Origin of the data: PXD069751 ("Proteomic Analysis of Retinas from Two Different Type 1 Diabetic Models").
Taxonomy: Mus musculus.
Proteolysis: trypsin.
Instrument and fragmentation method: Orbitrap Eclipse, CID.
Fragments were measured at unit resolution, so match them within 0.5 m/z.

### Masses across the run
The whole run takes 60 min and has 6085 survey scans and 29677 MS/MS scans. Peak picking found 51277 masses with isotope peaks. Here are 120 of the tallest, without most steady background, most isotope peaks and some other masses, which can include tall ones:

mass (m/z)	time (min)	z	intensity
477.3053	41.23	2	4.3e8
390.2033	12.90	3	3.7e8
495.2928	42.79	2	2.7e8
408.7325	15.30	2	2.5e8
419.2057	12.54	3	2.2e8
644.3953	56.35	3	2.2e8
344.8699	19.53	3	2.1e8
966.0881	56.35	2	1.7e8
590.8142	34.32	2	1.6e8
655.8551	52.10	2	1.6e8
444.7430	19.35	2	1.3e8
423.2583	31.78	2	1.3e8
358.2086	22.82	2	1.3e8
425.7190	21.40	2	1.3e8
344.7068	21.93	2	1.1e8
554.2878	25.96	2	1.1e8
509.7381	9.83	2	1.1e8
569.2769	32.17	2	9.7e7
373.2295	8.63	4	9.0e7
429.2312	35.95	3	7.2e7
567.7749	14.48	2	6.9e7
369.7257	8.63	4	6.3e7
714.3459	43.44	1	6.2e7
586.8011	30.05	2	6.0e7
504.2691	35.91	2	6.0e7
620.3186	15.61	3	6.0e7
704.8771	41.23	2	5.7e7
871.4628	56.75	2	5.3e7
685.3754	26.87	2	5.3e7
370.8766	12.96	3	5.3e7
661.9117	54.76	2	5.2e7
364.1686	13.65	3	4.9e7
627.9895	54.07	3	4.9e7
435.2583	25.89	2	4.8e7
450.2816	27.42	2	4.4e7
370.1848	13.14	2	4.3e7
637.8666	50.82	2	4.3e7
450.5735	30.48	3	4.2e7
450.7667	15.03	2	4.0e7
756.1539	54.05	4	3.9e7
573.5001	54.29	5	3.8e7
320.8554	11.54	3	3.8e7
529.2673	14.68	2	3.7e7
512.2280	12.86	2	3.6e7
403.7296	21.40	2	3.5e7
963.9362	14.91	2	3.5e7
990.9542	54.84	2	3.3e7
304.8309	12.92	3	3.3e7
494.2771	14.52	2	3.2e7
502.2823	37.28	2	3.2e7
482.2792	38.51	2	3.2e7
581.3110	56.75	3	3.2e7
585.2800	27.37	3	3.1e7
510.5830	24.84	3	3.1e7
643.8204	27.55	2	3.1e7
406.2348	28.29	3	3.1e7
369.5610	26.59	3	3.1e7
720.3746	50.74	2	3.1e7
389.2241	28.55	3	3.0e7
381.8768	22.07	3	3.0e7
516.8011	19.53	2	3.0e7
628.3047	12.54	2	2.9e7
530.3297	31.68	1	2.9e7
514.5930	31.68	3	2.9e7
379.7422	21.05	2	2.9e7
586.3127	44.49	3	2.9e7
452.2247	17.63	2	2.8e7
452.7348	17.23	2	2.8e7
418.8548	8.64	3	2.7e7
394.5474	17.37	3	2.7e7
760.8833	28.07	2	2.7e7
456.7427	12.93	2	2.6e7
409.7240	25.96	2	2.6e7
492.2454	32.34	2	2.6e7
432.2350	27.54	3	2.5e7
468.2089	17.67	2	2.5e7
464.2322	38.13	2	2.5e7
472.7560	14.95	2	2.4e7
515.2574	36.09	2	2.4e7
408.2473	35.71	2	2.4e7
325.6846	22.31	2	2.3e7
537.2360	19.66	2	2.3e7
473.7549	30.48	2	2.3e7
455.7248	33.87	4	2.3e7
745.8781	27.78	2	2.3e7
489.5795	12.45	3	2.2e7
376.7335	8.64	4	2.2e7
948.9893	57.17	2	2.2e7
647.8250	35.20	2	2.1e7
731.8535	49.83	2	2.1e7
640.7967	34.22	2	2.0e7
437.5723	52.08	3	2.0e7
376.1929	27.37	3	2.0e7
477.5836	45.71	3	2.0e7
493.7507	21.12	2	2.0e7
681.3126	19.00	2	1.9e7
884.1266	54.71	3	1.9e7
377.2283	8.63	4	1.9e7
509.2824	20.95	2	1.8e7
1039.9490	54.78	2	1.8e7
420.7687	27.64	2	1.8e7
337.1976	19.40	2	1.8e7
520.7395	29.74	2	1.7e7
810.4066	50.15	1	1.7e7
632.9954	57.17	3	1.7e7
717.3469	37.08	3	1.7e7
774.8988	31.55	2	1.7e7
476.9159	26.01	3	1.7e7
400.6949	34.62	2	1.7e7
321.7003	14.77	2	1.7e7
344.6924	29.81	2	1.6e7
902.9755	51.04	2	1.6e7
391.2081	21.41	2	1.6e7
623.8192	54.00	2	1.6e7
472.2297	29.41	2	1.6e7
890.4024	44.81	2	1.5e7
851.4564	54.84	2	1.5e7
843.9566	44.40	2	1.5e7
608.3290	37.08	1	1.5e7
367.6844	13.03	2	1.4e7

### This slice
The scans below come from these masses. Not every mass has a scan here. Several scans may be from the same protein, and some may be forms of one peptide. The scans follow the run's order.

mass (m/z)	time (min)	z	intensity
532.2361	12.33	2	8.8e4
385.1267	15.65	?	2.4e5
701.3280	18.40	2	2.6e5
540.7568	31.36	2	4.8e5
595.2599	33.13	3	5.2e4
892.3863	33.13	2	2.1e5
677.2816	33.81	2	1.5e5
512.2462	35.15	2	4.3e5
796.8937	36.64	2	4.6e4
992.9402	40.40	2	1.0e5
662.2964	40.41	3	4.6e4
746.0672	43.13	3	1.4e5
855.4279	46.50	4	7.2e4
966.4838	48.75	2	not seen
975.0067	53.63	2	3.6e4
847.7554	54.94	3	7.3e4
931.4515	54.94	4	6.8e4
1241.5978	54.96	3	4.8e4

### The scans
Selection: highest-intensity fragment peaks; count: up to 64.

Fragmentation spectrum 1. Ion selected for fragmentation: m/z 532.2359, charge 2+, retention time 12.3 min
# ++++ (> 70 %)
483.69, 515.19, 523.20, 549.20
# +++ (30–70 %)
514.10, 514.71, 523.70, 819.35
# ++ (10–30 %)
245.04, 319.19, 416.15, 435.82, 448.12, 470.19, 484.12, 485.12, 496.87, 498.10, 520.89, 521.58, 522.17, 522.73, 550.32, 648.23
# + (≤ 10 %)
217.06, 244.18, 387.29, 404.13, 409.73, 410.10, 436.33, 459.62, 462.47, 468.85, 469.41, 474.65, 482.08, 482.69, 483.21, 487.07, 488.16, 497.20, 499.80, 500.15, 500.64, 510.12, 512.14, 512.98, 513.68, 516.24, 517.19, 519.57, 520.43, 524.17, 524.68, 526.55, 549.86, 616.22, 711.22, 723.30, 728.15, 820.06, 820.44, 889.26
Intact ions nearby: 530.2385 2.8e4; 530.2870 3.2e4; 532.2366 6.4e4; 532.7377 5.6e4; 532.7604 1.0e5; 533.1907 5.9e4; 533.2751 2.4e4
Call: DEGNVTEGSR
Certainty: confident, 99%
From: Lengsin (Lgsn, Q8CIX8)
Annotation:
a2: 217.06
y2-H2O: 244.18
b2: 245.04
y3: 319.19
b4: 416.15
y4: 448.12
y9^2: 474.65
b5-H2O: 497.20
b5-NH3: 498.10
b5: 515.19
b5 13C: 516.24
precursor-H2O^2: 523.20
y5: 549.20
b6: 616.22
y6: 648.23
b7-NH3: 728.15
y8: 819.35
b9: 889.26

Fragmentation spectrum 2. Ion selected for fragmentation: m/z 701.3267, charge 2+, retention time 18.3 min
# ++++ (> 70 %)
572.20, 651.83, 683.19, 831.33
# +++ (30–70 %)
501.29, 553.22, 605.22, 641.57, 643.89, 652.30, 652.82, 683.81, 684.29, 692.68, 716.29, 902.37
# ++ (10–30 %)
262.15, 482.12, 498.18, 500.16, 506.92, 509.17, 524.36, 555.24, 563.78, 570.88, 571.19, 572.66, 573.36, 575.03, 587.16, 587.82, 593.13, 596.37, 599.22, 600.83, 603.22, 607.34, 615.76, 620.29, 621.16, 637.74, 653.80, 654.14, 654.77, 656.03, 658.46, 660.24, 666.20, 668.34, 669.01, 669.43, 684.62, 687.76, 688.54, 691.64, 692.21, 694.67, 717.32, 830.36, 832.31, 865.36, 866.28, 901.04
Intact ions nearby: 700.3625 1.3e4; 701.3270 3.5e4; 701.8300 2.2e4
Call: EELQAN[Deamidated]GSAPAADK
Certainty: possible, 45%
Alternative assignments: something unlisted [possible, 55%]
From: Myristoylated alanine-rich C-kinase substrate (Marcks, P26645), if the peptide is right
Annotation:
y2: 262.15
b4-H2O: 482.12
b4: 500.16
y5: 501.29
b5-H2O: 553.22
y6-NH3: 555.24
b5: 571.19
y6: 572.20
b6-H2O: 668.34
precursor-H2O^2: 692.68
y8: 716.29
y8 13C: 717.32
b8: 830.36
y9: 831.33
y9 13C: 832.31
y10: 902.37

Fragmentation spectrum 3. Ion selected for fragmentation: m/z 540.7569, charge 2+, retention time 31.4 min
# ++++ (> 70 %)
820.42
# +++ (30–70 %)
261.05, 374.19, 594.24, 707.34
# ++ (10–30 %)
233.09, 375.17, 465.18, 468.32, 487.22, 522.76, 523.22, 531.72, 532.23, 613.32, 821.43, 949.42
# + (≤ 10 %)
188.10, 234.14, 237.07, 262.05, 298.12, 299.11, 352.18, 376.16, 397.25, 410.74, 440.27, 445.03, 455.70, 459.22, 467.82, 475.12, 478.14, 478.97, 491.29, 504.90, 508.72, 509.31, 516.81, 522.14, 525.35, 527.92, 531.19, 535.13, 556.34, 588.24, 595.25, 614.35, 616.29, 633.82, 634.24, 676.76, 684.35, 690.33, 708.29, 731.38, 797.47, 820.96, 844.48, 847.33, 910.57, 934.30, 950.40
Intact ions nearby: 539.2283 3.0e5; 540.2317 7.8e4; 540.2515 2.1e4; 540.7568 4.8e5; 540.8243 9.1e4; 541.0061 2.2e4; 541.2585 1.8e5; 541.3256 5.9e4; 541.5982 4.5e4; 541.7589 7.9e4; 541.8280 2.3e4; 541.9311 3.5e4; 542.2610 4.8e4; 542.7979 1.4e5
Call: MELLEC[Carbamidomethyl]ASK
Certainty: confident, 99%
From: Retinoschisin (Rs1, Q9Z1L4)
Annotation:
a2: 233.09
y2: 234.14
b2: 261.05
b3: 374.19
y7^2: 410.74
a4: 459.22
y4: 465.18
b4: 487.22
precursor-H2O^2: 531.72
y5: 594.24
y5 13C: 595.25
b5: 616.29
y6-NH3: 690.33
y6: 707.34
y6 13C: 708.29
y7: 820.42
b7: 847.33
b8: 934.30
y8: 949.42
y8 13C: 950.40

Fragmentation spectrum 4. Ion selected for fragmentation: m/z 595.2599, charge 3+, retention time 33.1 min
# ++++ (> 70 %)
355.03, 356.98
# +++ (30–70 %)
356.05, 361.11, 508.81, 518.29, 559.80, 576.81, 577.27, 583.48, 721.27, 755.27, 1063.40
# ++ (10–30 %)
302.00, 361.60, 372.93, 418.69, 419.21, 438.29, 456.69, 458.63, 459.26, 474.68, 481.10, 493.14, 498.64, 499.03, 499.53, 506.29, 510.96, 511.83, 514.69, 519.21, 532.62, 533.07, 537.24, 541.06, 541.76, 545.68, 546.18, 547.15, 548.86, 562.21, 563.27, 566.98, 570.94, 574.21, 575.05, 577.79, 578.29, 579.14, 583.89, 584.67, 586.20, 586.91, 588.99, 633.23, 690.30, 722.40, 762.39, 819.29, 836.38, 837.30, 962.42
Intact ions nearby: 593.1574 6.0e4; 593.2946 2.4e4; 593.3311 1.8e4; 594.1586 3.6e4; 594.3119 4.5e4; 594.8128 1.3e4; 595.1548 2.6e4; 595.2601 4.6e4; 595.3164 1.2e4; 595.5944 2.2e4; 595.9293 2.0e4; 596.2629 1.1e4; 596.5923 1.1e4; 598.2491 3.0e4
Call: LSSTEDEGEDPWYQK
Certainty: confident, 99%
From: Retinoschisin (Rs1, Q9Z1L4)
Annotation:
y5^2 or a4: 361.11
y6^2: 418.69
y3: 438.29
y8^2: 511.83
b5: 518.29
b5 13C: 519.21
b6: 633.23
y5: 721.27
y5 13C: 722.40
b13^2: 755.27
b7: 762.39
b8 or b14^2: 819.29
y6: 836.38
b10: 1063.40

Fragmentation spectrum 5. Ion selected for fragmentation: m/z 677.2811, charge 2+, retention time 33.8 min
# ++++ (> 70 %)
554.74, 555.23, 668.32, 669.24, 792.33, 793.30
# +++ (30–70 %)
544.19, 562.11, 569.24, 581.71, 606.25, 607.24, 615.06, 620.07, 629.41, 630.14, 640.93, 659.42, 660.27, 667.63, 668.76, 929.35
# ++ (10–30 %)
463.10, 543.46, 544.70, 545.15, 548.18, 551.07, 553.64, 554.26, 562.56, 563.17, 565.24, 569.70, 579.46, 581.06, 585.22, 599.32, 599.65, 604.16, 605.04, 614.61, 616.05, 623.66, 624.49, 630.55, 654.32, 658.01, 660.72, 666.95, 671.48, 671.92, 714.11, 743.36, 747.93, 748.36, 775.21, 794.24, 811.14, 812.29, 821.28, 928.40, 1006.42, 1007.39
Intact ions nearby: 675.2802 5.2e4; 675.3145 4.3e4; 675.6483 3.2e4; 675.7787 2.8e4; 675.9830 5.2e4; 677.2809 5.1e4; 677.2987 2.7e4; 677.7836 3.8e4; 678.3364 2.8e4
Call: DTMDVWC[Carbamidomethyl]NGQK
Certainty: confident, 99%
From: Fas apoptotic inhibitory molecule 1 (Faim, Q9WUD8)
Annotation:
b4: 463.10
b5: 562.11
y9^2: 569.24
y5: 606.25
y10^2: 620.07
precursor-H2O^2: 668.32
b6: 748.36
y6: 792.33
y8: 1006.42
y8 13C: 1007.39

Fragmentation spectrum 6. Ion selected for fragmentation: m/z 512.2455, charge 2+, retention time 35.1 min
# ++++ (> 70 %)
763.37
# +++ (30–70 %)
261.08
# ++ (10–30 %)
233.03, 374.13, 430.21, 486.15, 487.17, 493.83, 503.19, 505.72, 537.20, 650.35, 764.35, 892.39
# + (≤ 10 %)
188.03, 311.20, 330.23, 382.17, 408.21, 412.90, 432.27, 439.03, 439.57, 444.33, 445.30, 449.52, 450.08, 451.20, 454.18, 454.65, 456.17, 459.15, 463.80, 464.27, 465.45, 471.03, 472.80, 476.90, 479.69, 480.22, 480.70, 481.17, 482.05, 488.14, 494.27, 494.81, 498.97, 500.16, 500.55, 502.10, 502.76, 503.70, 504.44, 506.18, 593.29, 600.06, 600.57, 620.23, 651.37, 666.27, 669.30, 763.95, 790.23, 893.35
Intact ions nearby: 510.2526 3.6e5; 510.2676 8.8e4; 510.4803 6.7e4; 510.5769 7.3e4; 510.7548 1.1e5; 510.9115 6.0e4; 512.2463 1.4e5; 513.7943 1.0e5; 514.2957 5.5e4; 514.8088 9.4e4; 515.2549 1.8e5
Relative to scan 3, the neutral mass is about 57.02 Da lighter. Recurring here: that scan's b2 and b3. Shifted by that mass: that scan's b7 to 790.23, y4 to 408.21, y5 to 537.20, y6 to 650.35, y7 to 763.37.
Call: MELLECASK
Certainty: confident, 99%
From: Retinoschisin (Rs1, Q9Z1L4)
Annotation:
a2: 233.03
b2: 261.08
b3: 374.13
y7^2: 382.17
y4: 408.21
precursor-H2O^2: 503.19
y5: 537.20
y6: 650.35
y6 13C: 651.37
y7: 763.37
b7: 790.23
y8: 892.39
y8 13C: 893.35

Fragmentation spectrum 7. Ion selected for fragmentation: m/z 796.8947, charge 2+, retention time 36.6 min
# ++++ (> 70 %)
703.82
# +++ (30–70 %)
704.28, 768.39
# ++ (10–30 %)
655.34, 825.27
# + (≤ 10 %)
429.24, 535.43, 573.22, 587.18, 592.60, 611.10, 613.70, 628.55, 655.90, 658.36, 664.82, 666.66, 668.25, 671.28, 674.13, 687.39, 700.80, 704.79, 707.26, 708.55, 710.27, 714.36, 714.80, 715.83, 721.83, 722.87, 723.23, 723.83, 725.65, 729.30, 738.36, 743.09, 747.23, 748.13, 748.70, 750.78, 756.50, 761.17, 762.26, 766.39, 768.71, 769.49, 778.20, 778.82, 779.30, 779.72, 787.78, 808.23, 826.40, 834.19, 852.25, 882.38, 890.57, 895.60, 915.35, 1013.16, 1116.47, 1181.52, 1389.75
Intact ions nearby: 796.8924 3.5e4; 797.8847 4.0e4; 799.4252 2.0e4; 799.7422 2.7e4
Call: YNAQSFNPPQLSAR
Certainty: probable, 90%
From: Lengsin (Lgsn, Q8CIX8)
Annotation:
y4-NH3: 429.24
y6: 671.28
y7: 768.39
b7-NH3: 808.23
b7: 825.27
b7 13C: 826.40
y8: 882.38
y10: 1116.47

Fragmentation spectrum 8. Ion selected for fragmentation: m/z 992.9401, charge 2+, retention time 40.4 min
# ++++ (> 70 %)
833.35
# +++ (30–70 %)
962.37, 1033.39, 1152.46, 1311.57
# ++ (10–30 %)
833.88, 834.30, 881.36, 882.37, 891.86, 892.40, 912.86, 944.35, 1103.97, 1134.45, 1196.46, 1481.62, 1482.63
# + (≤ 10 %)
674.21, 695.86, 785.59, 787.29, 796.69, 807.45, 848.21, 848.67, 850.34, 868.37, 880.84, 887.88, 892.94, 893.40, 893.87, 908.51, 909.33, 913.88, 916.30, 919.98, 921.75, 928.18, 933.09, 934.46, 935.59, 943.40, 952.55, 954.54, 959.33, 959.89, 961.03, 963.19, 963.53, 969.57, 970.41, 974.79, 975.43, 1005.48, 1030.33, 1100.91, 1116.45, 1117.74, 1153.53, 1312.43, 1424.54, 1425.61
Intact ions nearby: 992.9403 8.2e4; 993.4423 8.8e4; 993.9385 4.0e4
Call: AMSTLGIDYAEPSC[Carbamidomethyl]ADAGR
Certainty: confident, 99%
From: Guanine nucleotide-binding protein G(t) subunit alpha-2 (Gnat2, P50149)
Annotation:
b7: 674.21
y8: 833.35
y17^2: 892.40
b9-H2O: 934.46
y9-H2O: 944.35
b9: 952.55
y9: 962.37
y9 13C: 963.19
b10-H2O: 1005.48
y10: 1033.39
b11-H2O: 1134.45
b11: 1152.46
b11 13C: 1153.53
y11: 1196.46
y12: 1311.57
y12 13C: 1312.43
y13: 1424.54
y13 13C: 1425.61
y14: 1481.62
y14 13C: 1482.63

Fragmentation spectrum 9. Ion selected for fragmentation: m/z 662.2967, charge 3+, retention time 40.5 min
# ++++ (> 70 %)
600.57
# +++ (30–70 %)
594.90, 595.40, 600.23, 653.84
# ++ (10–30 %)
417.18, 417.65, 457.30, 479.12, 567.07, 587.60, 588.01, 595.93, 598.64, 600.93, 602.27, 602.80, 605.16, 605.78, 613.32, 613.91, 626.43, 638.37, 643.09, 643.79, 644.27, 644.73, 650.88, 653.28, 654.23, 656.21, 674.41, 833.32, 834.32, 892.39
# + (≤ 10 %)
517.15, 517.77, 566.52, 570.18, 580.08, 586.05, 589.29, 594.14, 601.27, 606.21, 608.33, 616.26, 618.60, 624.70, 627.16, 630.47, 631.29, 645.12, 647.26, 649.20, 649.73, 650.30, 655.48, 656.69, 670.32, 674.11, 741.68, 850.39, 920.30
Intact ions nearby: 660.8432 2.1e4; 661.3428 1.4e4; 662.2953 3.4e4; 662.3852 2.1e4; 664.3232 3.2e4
Call: AMSTLGIDYAEPSC[Carbamidomethyl]ADAGR
Certainty: probable, 90%
From: Guanine nucleotide-binding protein G(t) subunit alpha-2 (Gnat2, P50149)
Annotation:
y10^2: 517.15
y12-H2O^2: 647.26
y6: 649.20
b7: 674.41
y8: 833.32

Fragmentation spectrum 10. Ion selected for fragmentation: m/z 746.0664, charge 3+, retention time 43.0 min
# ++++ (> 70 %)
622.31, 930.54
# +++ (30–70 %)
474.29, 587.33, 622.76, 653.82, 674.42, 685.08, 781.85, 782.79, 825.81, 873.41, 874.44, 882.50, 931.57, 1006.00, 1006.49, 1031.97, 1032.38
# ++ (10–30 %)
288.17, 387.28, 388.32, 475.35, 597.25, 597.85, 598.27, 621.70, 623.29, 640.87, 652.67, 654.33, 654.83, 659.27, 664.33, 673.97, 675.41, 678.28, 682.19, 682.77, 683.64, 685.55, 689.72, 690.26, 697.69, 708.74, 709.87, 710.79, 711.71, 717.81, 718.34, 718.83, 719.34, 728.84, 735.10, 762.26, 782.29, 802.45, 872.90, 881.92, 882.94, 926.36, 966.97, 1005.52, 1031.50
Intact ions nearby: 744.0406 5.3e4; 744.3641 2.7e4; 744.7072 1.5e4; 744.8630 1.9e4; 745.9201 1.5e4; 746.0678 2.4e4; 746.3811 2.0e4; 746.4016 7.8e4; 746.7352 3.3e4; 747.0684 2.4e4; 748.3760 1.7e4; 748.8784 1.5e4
Call: LIAGIQHGC[Carbamidomethyl]QDIGAQSLSVLR
Certainty: confident, 99%
From: Inosine-5'-monophosphate dehydrogenase 1 (Impdh1, P50096)
Annotation:
y2: 288.17
y3: 387.28
y4: 474.29
y4 13C: 475.35
y5: 587.33
b11^2: 597.25
b12^2: 653.82
y6: 674.42
b14^2: 718.34
b15^2: 781.85
y7: 802.45
b16^2: 825.81
b17-H2O^2: 872.90
y8: 873.41
y8 13C: 874.44
b17^2: 881.92
y9: 930.54
y19^2: 1006.00
b20^2: 1031.97

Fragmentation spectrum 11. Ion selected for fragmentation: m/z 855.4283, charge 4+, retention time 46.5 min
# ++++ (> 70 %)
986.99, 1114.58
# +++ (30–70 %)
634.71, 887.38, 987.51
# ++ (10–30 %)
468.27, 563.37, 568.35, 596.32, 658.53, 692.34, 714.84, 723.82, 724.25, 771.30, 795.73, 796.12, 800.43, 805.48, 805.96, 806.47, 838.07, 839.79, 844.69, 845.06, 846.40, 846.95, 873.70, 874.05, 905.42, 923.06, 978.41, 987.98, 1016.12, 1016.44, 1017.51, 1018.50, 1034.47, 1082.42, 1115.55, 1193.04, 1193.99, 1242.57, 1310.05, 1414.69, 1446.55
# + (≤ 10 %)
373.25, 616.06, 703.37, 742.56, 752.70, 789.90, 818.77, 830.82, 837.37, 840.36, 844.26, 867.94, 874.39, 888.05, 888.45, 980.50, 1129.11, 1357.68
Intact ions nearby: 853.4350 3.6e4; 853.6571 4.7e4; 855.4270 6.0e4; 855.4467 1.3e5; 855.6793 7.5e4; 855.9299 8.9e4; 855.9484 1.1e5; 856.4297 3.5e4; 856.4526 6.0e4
Call: DAYHPTPVVKPSLPSALAGAPDAEFSPNTDPTR
Certainty: probable, 90%
From: Lengsin (Lgsn, Q8CIX8)
Annotation:
y3: 373.25
b19^3: 634.71
b20^3: 658.53
y13^2: 723.82
b15^2 or b24^3: 795.73
y7: 800.43
b16^2: 830.82
b25^3: 845.06
y25^3: 846.95
y8: 887.38
b18^2: 923.06
b9: 980.50
b20^2: 986.99
y9-H2O or b30^3: 1016.44
y9-NH3: 1017.51
y9-NH3 13C: 1018.50
y9: 1034.47
b32^3: 1082.42
b24^2: 1193.04
b26^2 or y26-H2O^2: 1310.05
y13: 1446.55

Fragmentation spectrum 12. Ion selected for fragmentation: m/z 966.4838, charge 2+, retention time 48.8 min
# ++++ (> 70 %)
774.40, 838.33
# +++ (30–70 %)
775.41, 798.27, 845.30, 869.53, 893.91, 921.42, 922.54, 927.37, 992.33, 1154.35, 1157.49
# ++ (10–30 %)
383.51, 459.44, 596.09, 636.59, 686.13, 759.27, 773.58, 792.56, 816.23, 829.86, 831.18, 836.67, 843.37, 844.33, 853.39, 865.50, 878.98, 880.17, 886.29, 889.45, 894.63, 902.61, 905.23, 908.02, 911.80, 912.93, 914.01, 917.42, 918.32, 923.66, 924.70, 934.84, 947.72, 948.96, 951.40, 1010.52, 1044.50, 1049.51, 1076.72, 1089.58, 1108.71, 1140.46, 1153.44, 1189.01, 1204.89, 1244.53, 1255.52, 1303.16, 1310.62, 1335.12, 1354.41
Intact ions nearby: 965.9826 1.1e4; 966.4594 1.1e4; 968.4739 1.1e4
Call: PVVSPEYAPAEC[Carbamidomethyl]LQLMK
Certainty: likely, 65%
Alternative assignments: something unlisted [unlikely, 35%]
From: Retinal guanylyl cyclase 2 (Gucy2f, Q5SDA5), if the peptide is right
Annotation:
y6-H2O: 774.40
y6-H2O 13C: 775.41
y6: 792.56
b8: 843.37
y7: 921.42
y7 13C: 922.54
y8: 992.33
y9: 1089.58
b11: 1140.46

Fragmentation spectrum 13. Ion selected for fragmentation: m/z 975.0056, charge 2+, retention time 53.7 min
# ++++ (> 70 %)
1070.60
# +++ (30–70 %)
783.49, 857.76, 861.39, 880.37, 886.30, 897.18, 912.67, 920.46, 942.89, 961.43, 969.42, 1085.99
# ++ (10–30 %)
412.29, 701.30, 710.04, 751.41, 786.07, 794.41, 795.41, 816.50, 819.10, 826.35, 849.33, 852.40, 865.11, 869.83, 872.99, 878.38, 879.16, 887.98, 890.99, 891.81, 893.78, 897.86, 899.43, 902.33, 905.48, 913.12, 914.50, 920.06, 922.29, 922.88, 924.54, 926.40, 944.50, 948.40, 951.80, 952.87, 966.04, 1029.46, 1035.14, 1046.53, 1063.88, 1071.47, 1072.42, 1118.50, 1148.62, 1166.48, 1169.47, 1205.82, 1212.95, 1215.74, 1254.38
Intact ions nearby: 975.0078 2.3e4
Call: VICDTFTVTGEPLLTSPR
Certainty: likely, 70%
Alternative assignments: something unlisted [unlikely, 30%]
From: Lengsin (Lgsn, Q8CIX8), if the peptide is right
Annotation:
y7: 783.49
b8-H2O: 861.39
y8: 912.67
precursor-H2O^2: 966.04
y9: 969.42
y10: 1070.60
y10 13C: 1071.47
b11: 1166.48
y11: 1169.47

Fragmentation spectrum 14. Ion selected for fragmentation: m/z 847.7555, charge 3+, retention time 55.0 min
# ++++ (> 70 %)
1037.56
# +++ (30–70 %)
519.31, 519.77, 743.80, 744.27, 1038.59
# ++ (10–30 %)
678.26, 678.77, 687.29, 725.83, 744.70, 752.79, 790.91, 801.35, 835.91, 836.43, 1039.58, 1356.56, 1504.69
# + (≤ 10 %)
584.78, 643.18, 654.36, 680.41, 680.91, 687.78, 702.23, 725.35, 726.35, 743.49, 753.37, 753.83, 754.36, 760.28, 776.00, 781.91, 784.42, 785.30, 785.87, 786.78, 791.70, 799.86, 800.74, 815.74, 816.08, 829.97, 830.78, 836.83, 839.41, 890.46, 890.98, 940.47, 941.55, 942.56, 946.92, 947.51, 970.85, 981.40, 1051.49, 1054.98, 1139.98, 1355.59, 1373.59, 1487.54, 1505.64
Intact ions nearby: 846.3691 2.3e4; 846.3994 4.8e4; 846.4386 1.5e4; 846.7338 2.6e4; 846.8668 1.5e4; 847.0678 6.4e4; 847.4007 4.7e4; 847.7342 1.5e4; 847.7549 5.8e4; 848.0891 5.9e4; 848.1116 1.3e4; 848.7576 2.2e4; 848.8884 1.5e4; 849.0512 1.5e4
Call: QLNNLADSTEEGTMPPELVDVIR
Certainty: possible, 60%
Alternative assignments: something unlisted [possible, 40%]
From: Guanine nucleotide-binding protein G(t) subunit alpha-2 (Gnat2, P50149), if the peptide is right
Annotation:
y9^2: 519.31
y10^2: 584.78
b6: 654.36
b13-H2O^2: 678.26
b13^2: 687.29
b14-H2O^2: 743.80
b14^2: 752.79
b15^2: 801.35
b8-NH3: 839.41
y8: 940.47
y8 13C: 941.55
y9: 1037.56
y9 13C: 1038.59
b13-H2O: 1355.59
b13-NH3: 1356.56
b13: 1373.59
b14: 1504.69
b14 13C: 1505.64

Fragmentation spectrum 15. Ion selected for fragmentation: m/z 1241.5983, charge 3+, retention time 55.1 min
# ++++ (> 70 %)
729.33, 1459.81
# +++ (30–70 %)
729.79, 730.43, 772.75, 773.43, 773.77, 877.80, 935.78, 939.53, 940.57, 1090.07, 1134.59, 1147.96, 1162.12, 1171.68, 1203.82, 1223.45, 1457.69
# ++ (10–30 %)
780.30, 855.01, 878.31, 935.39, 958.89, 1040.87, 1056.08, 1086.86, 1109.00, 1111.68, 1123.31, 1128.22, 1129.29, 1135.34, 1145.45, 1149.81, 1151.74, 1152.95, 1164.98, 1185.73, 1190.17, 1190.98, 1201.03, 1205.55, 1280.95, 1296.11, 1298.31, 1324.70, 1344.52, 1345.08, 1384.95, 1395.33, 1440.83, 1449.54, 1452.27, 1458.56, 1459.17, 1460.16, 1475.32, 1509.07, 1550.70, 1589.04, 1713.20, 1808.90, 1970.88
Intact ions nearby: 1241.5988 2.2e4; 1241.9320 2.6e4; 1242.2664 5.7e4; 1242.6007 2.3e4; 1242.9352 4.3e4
Call: APMPLLPSPPPPEPESSEDPISPPEPQDLSSSIC[Carbamidomethyl]K
Certainty: probable, 90%
From: Methyl-CpG-binding protein 2 (Mecp2, Q9Z2D6)
Annotation:
y13^2: 729.33
y17^2: 935.78
y20^2: 1086.86
b21^2: 1090.07
y10: 1134.59
y21^2: 1151.74
b13: 1324.70
y13: 1457.69
y13 13C: 1458.56
y27^2: 1459.17
b15 or y29^2: 1550.70

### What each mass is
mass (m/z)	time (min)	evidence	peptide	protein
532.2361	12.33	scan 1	DEGNVTEGSR	Lgsn
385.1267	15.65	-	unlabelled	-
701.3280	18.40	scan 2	EELQAN[Deamidated]GSAPAADK (only a guess)	Marcks, if the peptide is right
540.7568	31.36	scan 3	MELLEC[Carbamidomethyl]ASK	Rs1
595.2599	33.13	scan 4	LSSTEDEGEDPWYQK	Rs1
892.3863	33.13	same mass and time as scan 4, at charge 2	LSSTEDEGEDPWYQK	Rs1
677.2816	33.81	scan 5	DTMDVWC[Carbamidomethyl]NGQK	Faim
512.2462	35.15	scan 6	MELLECASK	Rs1
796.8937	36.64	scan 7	YNAQSFNPPQLSAR	Lgsn
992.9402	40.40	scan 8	AMSTLGIDYAEPSC[Carbamidomethyl]ADAGR	Gnat2
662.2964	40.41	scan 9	AMSTLGIDYAEPSC[Carbamidomethyl]ADAGR	Gnat2
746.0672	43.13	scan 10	LIAGIQHGC[Carbamidomethyl]QDIGAQSLSVLR	Impdh1
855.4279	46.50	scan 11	DAYHPTPVVKPSLPSALAGAPDAEFSPNTDPTR	Lgsn
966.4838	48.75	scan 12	PVVSPEYAPAEC[Carbamidomethyl]LQLMK (uncertain)	Gucy2f, if the peptide is right
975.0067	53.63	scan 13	VICDTFTVTGEPLLTSPR (uncertain)	Lgsn, if the peptide is right
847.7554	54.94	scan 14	QLNNLADSTEEGTMPPELVDVIR (uncertain)	Gnat2, if the peptide is right
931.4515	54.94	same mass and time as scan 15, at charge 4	APMPLLPSPPPPEPESSEDPISPPEPQDLSSSIC[Carbamidomethyl]K	Mecp2
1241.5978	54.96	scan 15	APMPLLPSPPPPEPESSEDPISPPEPQDLSSSIC[Carbamidomethyl]K	Mecp2

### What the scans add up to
- Scans 1, 7 and 11: 3 peptides of Lengsin (Lgsn, Q8CIX8). These scans cover residues 15-24 and 80-126 of its 563 residues. Scan 13 may belong here too.
- Scans 3, 4 and 6: 2 peptides of Retinoschisin (Rs1, Q9Z1L4). These scans cover residues 22-36 and 214-222 of its 224 residues.